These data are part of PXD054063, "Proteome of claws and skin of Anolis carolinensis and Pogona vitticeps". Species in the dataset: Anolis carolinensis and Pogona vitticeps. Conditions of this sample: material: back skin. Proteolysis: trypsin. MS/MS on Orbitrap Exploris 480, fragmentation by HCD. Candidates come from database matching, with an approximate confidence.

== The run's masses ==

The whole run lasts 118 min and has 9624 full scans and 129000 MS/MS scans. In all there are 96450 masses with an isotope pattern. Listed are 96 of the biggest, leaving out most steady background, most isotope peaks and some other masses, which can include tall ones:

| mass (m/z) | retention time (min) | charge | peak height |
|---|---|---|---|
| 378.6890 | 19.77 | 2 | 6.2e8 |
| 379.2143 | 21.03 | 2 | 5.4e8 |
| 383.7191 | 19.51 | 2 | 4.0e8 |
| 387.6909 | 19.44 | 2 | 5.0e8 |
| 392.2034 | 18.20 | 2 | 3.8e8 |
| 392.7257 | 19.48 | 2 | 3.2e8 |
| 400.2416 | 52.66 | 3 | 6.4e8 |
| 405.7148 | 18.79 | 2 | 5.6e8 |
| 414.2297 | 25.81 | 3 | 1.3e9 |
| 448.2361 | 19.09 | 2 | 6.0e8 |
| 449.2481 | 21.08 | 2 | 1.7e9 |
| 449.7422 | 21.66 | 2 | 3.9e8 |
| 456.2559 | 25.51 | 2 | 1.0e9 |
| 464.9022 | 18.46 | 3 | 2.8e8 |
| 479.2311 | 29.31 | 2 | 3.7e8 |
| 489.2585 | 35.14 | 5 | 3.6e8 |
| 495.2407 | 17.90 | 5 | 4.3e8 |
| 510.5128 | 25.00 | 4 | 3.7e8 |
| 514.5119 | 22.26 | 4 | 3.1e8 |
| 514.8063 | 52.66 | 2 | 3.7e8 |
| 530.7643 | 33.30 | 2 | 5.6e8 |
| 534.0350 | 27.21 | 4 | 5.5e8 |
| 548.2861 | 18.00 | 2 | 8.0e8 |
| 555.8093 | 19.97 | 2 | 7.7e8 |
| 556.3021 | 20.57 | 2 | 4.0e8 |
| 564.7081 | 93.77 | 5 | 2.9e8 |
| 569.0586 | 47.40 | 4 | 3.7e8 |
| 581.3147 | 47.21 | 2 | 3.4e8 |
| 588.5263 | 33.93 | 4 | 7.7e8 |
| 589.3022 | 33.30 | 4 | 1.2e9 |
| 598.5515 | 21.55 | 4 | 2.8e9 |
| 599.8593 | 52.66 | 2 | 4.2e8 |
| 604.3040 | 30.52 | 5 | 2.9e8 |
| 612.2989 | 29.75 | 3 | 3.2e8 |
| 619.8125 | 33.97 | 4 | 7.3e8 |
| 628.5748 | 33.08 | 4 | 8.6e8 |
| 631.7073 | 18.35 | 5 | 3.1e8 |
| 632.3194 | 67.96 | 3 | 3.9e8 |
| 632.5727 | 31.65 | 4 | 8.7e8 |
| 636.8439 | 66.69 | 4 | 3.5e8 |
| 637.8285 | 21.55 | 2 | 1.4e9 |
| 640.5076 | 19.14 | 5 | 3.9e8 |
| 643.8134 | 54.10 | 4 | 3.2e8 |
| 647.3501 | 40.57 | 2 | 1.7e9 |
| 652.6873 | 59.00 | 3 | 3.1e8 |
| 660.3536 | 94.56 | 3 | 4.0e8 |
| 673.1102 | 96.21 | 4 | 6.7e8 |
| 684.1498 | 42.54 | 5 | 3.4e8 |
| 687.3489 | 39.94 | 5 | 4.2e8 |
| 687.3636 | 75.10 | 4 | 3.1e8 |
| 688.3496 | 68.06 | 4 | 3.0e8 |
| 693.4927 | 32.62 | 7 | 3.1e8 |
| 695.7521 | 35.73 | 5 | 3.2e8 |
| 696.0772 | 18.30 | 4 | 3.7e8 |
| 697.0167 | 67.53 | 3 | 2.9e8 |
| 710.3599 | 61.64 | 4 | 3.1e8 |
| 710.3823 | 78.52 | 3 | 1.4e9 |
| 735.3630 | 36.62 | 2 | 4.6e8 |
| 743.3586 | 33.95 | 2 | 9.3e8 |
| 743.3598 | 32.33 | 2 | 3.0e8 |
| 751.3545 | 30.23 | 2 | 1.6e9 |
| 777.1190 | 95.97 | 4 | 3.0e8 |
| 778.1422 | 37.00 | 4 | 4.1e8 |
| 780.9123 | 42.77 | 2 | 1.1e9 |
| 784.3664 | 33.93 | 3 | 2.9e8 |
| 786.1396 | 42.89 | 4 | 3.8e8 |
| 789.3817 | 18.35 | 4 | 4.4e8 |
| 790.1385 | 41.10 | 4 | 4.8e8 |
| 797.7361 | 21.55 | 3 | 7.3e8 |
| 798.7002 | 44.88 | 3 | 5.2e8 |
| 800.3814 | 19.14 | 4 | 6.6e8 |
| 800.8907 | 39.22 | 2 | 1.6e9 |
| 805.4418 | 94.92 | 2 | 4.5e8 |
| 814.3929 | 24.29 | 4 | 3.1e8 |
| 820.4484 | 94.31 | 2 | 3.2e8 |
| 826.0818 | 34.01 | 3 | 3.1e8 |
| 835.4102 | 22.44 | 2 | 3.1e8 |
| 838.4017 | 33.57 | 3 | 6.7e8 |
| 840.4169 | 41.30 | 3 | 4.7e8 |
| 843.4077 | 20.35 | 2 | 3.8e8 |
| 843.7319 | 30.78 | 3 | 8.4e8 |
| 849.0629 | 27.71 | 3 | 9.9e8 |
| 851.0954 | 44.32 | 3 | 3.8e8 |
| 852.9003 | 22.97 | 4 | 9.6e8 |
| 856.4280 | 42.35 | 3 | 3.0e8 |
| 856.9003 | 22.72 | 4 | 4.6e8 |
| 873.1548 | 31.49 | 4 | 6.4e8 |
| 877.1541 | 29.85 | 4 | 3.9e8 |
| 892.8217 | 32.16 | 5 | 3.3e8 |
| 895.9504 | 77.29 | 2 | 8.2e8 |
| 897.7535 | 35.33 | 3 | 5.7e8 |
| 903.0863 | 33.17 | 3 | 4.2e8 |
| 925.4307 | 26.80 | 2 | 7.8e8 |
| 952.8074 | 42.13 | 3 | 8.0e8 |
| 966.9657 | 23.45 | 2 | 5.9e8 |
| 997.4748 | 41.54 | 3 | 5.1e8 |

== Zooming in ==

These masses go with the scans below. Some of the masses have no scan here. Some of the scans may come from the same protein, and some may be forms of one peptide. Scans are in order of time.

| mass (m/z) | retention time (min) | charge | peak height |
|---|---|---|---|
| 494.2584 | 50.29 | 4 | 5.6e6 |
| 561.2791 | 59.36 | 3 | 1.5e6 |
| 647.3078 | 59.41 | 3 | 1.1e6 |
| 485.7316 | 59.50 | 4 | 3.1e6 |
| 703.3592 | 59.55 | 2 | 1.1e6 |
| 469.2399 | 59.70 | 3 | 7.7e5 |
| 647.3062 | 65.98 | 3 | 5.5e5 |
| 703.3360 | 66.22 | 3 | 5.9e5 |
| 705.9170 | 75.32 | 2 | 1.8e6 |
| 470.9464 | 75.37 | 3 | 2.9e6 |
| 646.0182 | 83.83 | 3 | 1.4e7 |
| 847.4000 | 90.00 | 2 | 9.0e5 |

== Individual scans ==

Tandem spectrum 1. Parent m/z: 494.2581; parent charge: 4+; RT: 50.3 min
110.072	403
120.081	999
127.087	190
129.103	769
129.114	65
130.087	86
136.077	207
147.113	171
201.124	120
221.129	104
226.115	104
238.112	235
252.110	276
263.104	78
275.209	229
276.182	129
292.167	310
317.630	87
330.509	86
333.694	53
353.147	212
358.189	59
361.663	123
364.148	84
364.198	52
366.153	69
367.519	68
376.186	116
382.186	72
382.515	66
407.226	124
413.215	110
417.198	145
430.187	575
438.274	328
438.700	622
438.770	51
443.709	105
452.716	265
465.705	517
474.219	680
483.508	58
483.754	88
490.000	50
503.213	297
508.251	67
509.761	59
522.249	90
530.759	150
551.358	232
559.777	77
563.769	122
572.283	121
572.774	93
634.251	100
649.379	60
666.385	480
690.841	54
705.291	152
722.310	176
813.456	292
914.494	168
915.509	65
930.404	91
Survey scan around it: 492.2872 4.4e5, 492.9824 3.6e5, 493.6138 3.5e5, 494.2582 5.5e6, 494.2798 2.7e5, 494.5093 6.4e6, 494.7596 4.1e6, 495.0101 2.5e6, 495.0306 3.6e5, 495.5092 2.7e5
Assignment: HNNHMAK(carb)ALTFDIYKK
Posterior probability: 0.90
Alternative assignments: n/a
From: Creatine kinase M-type (CKM, A0A6J0T6F6)
Peak identities: imm. H = 110.072, imm. F = 120.081, y1-H2O = 129.103, y1-NH3 = 130.087, imm. Y = 136.077, y1 = 147.113, b2 = 252.110, internal-FD = 263.104, y2 = 275.209, y4²⁺ = 276.182, internal-YK = 292.167, b5²⁺ = 317.630, y5²⁺ = 333.694, b6²⁺ = 353.147, b3 = 366.153, internal-FDI = 376.186, y6²⁺ = 407.226, b7-NH3²⁺ = 430.187, y3 = 438.274, b7²⁺ = 438.700, b8-NH3²⁺ = 465.705, b8²⁺ = 474.219, precursor-NH3⁴⁺ = 490.000, b4 = 503.213, b9-NH3²⁺ = 522.249, b9²⁺ = 530.759, y4 = 551.358, b10-H2O²⁺ = 572.283, b10-NH3²⁺ = 572.774, b5 = 634.251, y5 = 666.385, b6 = 705.291, y6 = 813.456, y7 = 914.494, b8-NH3 = 930.404

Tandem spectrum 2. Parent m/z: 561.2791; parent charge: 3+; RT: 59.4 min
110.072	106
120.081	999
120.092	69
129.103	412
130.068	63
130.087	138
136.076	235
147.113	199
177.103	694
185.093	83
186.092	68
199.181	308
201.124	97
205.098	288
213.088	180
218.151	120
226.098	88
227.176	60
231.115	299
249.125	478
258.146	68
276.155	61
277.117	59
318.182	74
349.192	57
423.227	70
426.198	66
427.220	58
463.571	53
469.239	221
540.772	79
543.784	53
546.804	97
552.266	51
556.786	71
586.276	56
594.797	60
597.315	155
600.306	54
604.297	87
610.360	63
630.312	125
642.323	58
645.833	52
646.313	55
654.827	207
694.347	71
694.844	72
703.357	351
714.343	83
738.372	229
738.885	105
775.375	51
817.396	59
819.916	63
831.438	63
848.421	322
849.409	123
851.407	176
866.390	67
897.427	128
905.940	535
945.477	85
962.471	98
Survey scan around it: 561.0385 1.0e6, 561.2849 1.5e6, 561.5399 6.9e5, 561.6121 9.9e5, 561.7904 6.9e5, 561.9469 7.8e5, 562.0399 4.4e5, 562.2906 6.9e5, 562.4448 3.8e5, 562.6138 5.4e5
Assignment: EFPDLTKHNNHMAK
Posterior probability: 0.99
Alternative assignments: n/a
From: Creatine kinase M-type (CKM, A0A6J0T6F6)
Peak identities: imm. H = 110.072, imm. F = 120.081, y1-H2O = 129.103, y1-NH3 = 130.087, y1 = 147.113, y2-NH3 = 201.124, y2 = 218.151, a2 = 249.125, b2 = 277.117, y3 = 349.192, y7²⁺ = 426.198, internal-PDLT = 427.220, y12³⁺ = 469.239, y9²⁺ = 540.772, y10²⁺ = 597.315, y11-H2O²⁺ = 645.833, y11-NH3²⁺ = 646.313, y11²⁺ = 654.827, y12-H2O²⁺ = 694.347, y12-NH3²⁺ = 694.844, y12²⁺ = 703.357, y6 = 714.343, b7 = 831.438, y7 = 851.407, y8-NH3 = 962.471

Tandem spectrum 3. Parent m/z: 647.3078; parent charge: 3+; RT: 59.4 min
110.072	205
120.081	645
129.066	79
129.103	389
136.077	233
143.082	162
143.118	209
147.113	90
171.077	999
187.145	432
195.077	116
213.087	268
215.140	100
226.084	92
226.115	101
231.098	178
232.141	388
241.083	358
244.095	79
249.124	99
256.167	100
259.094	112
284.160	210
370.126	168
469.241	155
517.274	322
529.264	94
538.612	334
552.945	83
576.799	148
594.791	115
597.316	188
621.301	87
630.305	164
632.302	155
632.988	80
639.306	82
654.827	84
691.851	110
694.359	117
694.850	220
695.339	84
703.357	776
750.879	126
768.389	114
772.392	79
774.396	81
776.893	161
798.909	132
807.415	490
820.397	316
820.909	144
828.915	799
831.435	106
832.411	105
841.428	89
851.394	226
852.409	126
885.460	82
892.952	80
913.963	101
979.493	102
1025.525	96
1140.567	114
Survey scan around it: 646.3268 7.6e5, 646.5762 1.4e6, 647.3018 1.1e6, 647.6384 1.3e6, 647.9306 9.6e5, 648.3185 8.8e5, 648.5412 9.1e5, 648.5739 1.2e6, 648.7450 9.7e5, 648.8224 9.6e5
Against scan 2, this peptide measures about 258.09 Da heavier. Recurring here: scan 2's y1, y7, y10²⁺, y11²⁺ and y12²⁺.
Assignment: EEEFPDLTKHNNHMAK
Posterior probability: 0.99
Alternative assignments: n/a
From: Creatine kinase M-type (CKM, A0A6J0T6F6)
Peak identities: imm. H = 110.072, imm. F = 120.081, y1-H2O = 129.103, y1 = 147.113, a2 = 231.098, b2-H2O = 241.083, b2 = 259.094, b3-H2O = 370.126, y10²⁺ = 597.316, y11²⁺ = 654.827, y12-NH3²⁺ = 694.850, y12²⁺ = 703.357, y13²⁺ = 776.893, y14-H2O²⁺ = 832.411, y7 = 851.394, y8 = 979.493

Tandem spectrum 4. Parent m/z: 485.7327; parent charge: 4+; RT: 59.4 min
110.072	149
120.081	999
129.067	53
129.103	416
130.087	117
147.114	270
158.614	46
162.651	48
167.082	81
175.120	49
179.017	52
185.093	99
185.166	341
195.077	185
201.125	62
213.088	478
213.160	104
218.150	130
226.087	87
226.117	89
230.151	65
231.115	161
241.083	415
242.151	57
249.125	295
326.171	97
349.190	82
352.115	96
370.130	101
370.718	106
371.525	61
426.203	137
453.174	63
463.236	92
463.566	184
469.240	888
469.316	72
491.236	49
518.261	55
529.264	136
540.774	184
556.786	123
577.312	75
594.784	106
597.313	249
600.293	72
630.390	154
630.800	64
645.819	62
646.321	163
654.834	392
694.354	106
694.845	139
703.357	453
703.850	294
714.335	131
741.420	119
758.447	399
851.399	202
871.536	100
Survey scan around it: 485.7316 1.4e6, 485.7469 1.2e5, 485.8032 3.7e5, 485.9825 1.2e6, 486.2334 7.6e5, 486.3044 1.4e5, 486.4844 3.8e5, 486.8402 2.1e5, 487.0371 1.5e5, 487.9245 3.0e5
The same neutral mass as scan 3, in a different charge state and at about the same time. Recurring here: that scan's y1, y7, y10²⁺, y11²⁺ and y12²⁺.
Assignment: EEEFPDLTKHNNHMAK
Posterior probability: 0.99
Alternative assignments: n/a
From: Creatine kinase M-type (CKM, A0A6J0T6F6)
Peak identities: imm. H = 110.072, imm. F = 120.081, y1-H2O = 129.103, y1-NH3 = 130.087, y1 = 147.114, internal-PD-CO = 185.093, y2-NH3 = 201.125, internal-PD = 213.088, y2 = 218.150, internal-TK = 230.151, b2-H2O = 241.083, internal-PDL = 326.171, y3 = 349.190, b3-H2O = 370.130, y7²⁺ = 426.203, y12³⁺ = 469.240, y13³⁺ = 518.261, y9²⁺ = 540.774, y10²⁺ = 597.313, y5 = 600.293, y11-H2O²⁺ = 645.819, y11-NH3²⁺ = 646.321, y11²⁺ = 654.834, y12-H2O²⁺ = 694.354, y12-NH3²⁺ = 694.845, y12²⁺ = 703.357, y6 = 714.335, y7 = 851.399

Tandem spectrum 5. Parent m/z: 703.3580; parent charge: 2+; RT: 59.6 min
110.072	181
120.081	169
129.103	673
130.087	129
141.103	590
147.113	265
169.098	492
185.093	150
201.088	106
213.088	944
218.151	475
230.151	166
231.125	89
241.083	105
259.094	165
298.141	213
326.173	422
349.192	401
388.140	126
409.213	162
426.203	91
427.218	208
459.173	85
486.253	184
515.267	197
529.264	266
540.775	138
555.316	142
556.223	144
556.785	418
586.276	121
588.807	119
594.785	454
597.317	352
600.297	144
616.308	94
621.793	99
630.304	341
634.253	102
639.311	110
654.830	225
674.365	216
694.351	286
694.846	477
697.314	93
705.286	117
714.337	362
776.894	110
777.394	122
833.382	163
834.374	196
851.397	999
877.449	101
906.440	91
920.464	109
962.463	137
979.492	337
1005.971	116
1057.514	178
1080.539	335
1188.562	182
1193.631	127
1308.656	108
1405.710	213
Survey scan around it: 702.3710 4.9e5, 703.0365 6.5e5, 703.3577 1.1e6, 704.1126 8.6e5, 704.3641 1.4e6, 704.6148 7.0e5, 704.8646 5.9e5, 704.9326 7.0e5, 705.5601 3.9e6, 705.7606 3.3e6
Relative to scan 2, this peptide measures about 276.11 Da lighter. The peaks in common include that scan's y2, y3, y6, y7, y7²⁺, y9²⁺, y10²⁺ and y11²⁺. Moved by the same mass: that scan's b7 to 555.316 (b5 here).
Assignment: PDLTKHNNHMAK
Posterior probability: 0.99
Alternative assignments: n/a
From: Creatine kinase M-type (CKM, A0A6J0T6F6)
Peak identities: imm. H = 110.072, y1-H2O = 129.103, y1-NH3 = 130.087, y1 = 147.113, a2 = 185.093, b2 = 213.088, y2 = 218.151, internal-TK = 230.151, b3 = 326.173, y3 = 349.192, b4-H2O = 409.213, y7²⁺ = 426.203, b4 = 427.218, y4 = 486.253, b9²⁺ = 529.264, y9²⁺ = 540.775, b5 = 555.316, b10-NH3²⁺ = 586.276, y10-NH3²⁺ = 588.807, b10²⁺ = 594.785, y10²⁺ = 597.317, y5 = 600.297, b11-NH3²⁺ = 621.793, b11²⁺ = 630.304, y11²⁺ = 654.830, b6-H2O = 674.365, precursor-H2O²⁺ = 694.351, precursor-NH3²⁺ = 694.846, y6-NH3 = 697.314, y6 = 714.337, y7-NH3 = 834.374, y7 = 851.397, b8 = 920.464, y8-NH3 = 962.463, y8 = 979.492, b9 = 1057.514, y9 = 1080.539, b10 = 1188.562, y10 = 1193.631, y11 = 1308.656, precursor = 1405.710

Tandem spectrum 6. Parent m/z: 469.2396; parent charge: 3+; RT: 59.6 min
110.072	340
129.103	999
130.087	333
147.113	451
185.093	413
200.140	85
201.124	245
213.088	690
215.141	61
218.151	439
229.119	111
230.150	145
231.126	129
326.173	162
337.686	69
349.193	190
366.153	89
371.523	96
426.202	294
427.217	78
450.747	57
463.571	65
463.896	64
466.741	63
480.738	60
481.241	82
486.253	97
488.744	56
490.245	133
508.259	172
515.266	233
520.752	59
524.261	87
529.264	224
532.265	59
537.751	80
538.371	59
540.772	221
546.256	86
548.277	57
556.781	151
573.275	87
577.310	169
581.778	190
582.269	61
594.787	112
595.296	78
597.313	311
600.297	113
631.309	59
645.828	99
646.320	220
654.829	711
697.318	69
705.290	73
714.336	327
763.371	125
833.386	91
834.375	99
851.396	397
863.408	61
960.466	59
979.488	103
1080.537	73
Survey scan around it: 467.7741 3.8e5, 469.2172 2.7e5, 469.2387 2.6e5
The same neutral mass as scan 5, in a different charge state and at about the same time. The peaks in common include scan 5's y6, y7, y7²⁺, y8, y9, y9²⁺, y10²⁺ and y11²⁺.
Assignment: PDLTKHNNHMAK
Posterior probability: 0.99
Alternative assignments: n/a
From: Creatine kinase M-type (CKM, A0A6J0T6F6)
Peak identities: imm. H = 110.072, y1-H2O = 129.103, y1-NH3 = 130.087, y1 = 147.113, a2 = 185.093, y2-H2O = 200.140, y2-NH3 = 201.124, b2 = 213.088, internal-LT = 215.141, y2 = 218.151, internal-DL = 229.119, internal-TK = 230.150, b3 = 326.173, b6-H2O²⁺ = 337.686, y3 = 349.193, internal-HNN = 366.153, y7²⁺ = 426.202, b4 = 427.217, precursor-NH3³⁺ = 463.571, y4 = 486.253, y8²⁺ = 490.245, b9-NH3²⁺ = 520.752, b9²⁺ = 529.264, y9-NH3²⁺ = 532.265, y9²⁺ = 540.772, b10²⁺ = 594.787, y10²⁺ = 597.313, y5 = 600.297, y11-H2O²⁺ = 645.828, y11-NH3²⁺ = 646.320, y11²⁺ = 654.829, y6-NH3 = 697.318, y6 = 714.336, y7-NH3 = 834.375, y7 = 851.396, y8 = 979.488, y9 = 1080.537

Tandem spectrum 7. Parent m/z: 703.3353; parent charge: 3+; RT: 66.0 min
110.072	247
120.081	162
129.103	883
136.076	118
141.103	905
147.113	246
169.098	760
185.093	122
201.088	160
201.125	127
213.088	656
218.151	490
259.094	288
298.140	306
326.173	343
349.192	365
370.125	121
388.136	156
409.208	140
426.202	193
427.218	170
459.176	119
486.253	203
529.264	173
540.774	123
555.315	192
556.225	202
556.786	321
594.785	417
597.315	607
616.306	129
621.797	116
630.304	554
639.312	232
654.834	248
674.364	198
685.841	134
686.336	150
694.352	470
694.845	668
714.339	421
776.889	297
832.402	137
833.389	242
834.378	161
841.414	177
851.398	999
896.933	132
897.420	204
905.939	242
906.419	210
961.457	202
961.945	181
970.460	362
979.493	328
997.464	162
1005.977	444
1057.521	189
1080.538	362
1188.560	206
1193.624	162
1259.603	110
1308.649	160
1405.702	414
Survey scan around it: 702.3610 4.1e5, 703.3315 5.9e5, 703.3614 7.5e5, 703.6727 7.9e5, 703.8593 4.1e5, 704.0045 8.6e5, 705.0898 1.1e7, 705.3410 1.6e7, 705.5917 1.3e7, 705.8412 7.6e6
Relative to scan 4, this peptide measures about 168.08 Da heavier. The peaks in common include that scan's y2, y3, y6, y7, y7²⁺, y9²⁺, y10²⁺ and y11²⁺.
Assignment: PAEEEFPDLTKHNNHMAK
Posterior probability: 0.99
Alternative assignments: n/a
From: Creatine kinase M-type (CKM, A0A6J0T6F6)
Peak identities: imm. H = 110.072, imm. F = 120.081, y1-H2O = 129.103, a2 = 141.103, y1 = 147.113, b2 = 169.098, internal-PD-CO = 185.093, internal-AE = 201.088, y2-NH3 = 201.125, internal-PD = 213.088, y2 = 218.151, internal-EE = 259.094, b3 = 298.140, internal-PDL = 326.173, y3 = 349.192, internal-EEE-H2O = 370.125, internal-EEE = 388.136, y7²⁺ = 426.202, internal-PDLT = 427.218, internal-AEEE = 459.176, y4 = 486.253, y9²⁺ = 540.774, internal-PDLTK = 555.315, b5 = 556.225, y10²⁺ = 597.315, y11²⁺ = 654.834, y12-H2O²⁺ = 694.352, y12-NH3²⁺ = 694.845, y6 = 714.339, y13²⁺ = 776.889, y14-H2O²⁺ = 832.402, y7-NH3 = 834.378, y14²⁺ = 841.414, y7 = 851.398, y15-H2O²⁺ = 896.933, y15-NH3²⁺ = 897.420, y15²⁺ = 905.939, y16-H2O²⁺ = 961.457, y16-NH3²⁺ = 961.945, y16²⁺ = 970.460, y8 = 979.493, y17-NH3²⁺ = 997.464, y17²⁺ = 1005.977, y9 = 1080.538, y10 = 1193.624, y11 = 1308.649, y12 = 1405.702

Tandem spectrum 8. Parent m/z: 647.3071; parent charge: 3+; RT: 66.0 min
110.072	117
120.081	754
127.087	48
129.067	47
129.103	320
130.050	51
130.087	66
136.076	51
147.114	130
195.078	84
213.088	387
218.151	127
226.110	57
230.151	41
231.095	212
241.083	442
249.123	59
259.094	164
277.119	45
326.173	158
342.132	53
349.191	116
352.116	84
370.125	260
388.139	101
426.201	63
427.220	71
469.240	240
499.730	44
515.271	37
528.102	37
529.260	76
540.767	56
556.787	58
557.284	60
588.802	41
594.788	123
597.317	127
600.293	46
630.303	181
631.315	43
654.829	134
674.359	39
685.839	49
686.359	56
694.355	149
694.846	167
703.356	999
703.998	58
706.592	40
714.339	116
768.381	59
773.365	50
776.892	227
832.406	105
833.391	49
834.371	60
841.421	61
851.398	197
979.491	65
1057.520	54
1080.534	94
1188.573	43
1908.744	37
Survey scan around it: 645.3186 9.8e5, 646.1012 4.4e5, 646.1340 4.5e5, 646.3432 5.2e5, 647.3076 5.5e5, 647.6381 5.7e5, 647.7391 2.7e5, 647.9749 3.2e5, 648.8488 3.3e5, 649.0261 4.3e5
The same precursor as scan 3, but 7 min later. Recurring here: scan 3's b2, y1, y7, y8, y10²⁺, y11²⁺, y12²⁺ and y13²⁺.
Assignment: EEEFPDLTKHNNHMAK
Posterior probability: 0.99
Alternative assignments: n/a
From: Creatine kinase M-type (CKM, A0A6J0T6F6)
Peak identities: imm. H = 110.072, imm. F = 120.081, y1-H2O = 129.103, y1-NH3 = 130.087, y1 = 147.114, internal-PD = 213.088, y2 = 218.151, internal-TK = 230.151, a2 = 231.095, b2-H2O = 241.083, internal-EF-CO = 249.123, b2 = 259.094, internal-EF = 277.119, internal-PDL = 326.173, y3 = 349.191, b3-H2O = 370.125, b3 = 388.139, y7²⁺ = 426.201, internal-PDLT = 427.220, y9²⁺ = 540.767, y10-NH3²⁺ = 588.802, y10²⁺ = 597.317, y5 = 600.293, y11²⁺ = 654.829, y12-H2O²⁺ = 694.355, y12-NH3²⁺ = 694.846, y12²⁺ = 703.356, y6 = 714.339, y13-NH3²⁺ = 768.381, y13²⁺ = 776.892, y14-H2O²⁺ = 832.406, y7-NH3 = 834.371, y14²⁺ = 841.421, y7 = 851.398, y8 = 979.491, y9 = 1080.534

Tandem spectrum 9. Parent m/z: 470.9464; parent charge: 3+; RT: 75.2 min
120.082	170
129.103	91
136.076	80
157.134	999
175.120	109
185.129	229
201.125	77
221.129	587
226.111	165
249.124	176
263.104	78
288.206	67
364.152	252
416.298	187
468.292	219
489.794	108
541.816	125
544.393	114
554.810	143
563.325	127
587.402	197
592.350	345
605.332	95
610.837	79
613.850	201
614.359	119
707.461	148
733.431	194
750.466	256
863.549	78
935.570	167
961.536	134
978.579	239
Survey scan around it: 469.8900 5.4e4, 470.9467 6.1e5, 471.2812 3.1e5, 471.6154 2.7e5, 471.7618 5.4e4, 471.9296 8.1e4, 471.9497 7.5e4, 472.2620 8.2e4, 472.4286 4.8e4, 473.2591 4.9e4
Assignment: ALTFDIYK(carb)KLR
Posterior probability: 0.85
Alternative assignments: n/a
From: Creatine kinase M-type (CKM, A0A6J0T6F6)
Peak identities: imm. F = 120.082, imm. Y = 136.076, a2 = 157.134, y1 = 175.120, b2 = 185.129, internal-TF-CO = 221.129, internal-TF = 249.124, internal-FD = 263.104, y2 = 288.206, internal-TFD = 364.152, y3 = 416.298, y7²⁺ = 489.794, y8-NH3²⁺ = 554.810, y8²⁺ = 563.325, y4 = 587.402, y9-NH3²⁺ = 605.332, y9²⁺ = 613.850, y5-NH3 = 733.431, y5 = 750.466, y6 = 863.549, y7 = 978.579

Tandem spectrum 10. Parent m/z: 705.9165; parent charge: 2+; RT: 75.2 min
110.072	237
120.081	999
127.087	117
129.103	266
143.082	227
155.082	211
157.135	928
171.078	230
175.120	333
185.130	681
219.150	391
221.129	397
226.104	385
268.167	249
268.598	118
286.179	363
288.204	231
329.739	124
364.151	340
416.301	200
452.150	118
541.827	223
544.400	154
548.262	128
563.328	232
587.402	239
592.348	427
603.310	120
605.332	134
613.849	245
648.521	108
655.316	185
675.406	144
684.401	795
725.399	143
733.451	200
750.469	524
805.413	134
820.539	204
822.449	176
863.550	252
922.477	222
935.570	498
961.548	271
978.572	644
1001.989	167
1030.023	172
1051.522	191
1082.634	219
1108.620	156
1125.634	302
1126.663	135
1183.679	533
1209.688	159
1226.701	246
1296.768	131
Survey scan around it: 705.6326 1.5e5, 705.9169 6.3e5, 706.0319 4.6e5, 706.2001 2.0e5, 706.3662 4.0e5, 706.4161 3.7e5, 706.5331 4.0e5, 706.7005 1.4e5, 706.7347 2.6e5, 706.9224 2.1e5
Same neutral mass as scan 9, at another charge and at about the same time. Shared peaks include that scan's y2, y3, y4, y5, y6, y7, y8²⁺ and y9²⁺.
Assignment: ALTFDIYK(carb)KLR
Posterior probability: 0.85
Alternative assignments: n/a
From: Creatine kinase M-type (CKM, A0A6J0T6F6)
Peak identities: imm. F = 120.081, a2 = 157.135, y1 = 175.120, b2 = 185.130, b3-H2O = 268.167, b3 = 286.179, y2 = 288.204, internal-TFD = 364.151, y3 = 416.301, y8²⁺ = 563.328, y4 = 587.402, y9-NH3²⁺ = 605.332, y9²⁺ = 613.849, y5-NH3 = 733.451, y5 = 750.469, y6 = 863.550, y7-NH3 = 961.548, y7 = 978.572, y8-NH3 = 1108.620, y8 = 1125.634, y9-NH3 = 1209.688, y9 = 1226.701

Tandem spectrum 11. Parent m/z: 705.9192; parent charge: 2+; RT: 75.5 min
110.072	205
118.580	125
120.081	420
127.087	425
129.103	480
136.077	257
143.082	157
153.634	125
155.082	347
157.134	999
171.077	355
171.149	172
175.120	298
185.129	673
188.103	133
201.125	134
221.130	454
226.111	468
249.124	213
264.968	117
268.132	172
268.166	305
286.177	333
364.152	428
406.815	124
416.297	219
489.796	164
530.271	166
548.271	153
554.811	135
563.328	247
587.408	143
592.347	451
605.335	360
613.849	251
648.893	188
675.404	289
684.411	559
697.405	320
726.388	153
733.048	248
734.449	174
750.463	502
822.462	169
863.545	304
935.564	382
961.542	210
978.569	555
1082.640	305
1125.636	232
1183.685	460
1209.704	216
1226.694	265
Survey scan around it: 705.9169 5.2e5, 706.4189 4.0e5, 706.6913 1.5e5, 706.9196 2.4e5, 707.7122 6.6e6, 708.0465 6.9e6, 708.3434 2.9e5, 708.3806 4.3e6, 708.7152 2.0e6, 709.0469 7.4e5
The same precursor as scan 10 and at about the same time. Recurring here: scan 10's y4, y5, y6, y7, y8, y8²⁺, y9 and y9²⁺.
Assignment: ALTFDIYK(carb)KLR
Posterior probability: 0.80
Alternative assignments: ALTFDIYKK(carb)LR (0.05)
Too few site-determining ions to place the modification firmly.
From: Creatine kinase M-type (CKM, A0A6J0T6F6)
Peak identities, taking the likeliest candidate: imm. F = 120.081, imm. Y = 136.077, a2 = 157.134, y1 = 175.120, b2 = 185.129, internal-TF-CO = 221.130, internal-TF = 249.124, b3-H2O = 268.166, b3 = 286.177, internal-TFD = 364.152, y3 = 416.297, y7²⁺ = 489.796, b5-H2O = 530.271, b5 = 548.271, y8-NH3²⁺ = 554.811, y8²⁺ = 563.328, y4 = 587.408, y9-NH3²⁺ = 605.335, y9²⁺ = 613.849, precursor-NH3²⁺ = 697.405, y5 = 750.463, y6 = 863.545, y7-NH3 = 961.542, y7 = 978.569, y8 = 1125.636, y9 = 1226.694

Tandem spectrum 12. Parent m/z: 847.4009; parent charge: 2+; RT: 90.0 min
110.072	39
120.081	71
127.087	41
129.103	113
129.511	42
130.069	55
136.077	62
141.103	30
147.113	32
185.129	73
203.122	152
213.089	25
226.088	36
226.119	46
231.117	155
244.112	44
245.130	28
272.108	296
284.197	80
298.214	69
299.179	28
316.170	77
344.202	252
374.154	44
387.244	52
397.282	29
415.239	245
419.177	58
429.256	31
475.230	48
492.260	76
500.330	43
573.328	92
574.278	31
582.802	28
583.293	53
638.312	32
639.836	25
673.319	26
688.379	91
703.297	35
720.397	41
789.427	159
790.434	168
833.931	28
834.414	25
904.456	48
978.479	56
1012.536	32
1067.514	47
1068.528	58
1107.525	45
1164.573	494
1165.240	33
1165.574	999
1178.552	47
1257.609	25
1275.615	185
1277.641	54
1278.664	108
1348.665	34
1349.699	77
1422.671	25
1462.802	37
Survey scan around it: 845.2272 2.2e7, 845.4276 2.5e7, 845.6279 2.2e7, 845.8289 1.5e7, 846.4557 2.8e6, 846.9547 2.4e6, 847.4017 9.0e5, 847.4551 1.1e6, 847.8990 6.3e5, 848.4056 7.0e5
Assignment: (+26)-MNFPAEEEFPDLTK
Posterior probability: 0.85
Alternative assignments: n/a
From: Creatine kinase M-type (CKM, A0A6J0T6F6)
Peak identities: imm. F = 120.081, y1-H2O = 129.103, a1 = 130.069, y1 = 147.113, a2 = 244.112, b2 = 272.108, b3 = 419.177, y5 = 573.328, y11²⁺ = 638.312, y6 = 720.397, y8 = 978.479, y9 = 1107.525, y10 = 1178.552, y11-H2O = 1257.609, y11 = 1275.615, y12 = 1422.671

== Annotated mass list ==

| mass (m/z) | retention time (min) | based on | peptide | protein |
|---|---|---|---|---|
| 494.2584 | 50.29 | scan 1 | HNNHMAK(carb)ALTFDIYKK | CKM |
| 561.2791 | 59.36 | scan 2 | EFPDLTKHNNHMAK | CKM |
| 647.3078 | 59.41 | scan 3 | EEEFPDLTKHNNHMAK | CKM |
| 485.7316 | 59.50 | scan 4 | EEEFPDLTKHNNHMAK | CKM |
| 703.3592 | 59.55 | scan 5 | PDLTKHNNHMAK | CKM |
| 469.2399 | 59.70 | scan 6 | PDLTKHNNHMAK | CKM |
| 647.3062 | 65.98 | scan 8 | EEEFPDLTKHNNHMAK | CKM |
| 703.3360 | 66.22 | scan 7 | PAEEEFPDLTKHNNHMAK | CKM |
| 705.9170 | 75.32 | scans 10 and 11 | ALTFDIYK(carb)KLR | CKM |
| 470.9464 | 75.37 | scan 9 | ALTFDIYK(carb)KLR | CKM |
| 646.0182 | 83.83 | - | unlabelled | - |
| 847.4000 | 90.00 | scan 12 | (+26)-MNFPAEEEFPDLTK | CKM |

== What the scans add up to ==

- Scans 1, 2, 3, 4, 5, 6, 7, 8, 9, 10, 11 and 12: 7 peptides of Creatine kinase M-type (CKM, A0A6J0T6F6). These scans cover residues 12-43 of its 381 residues.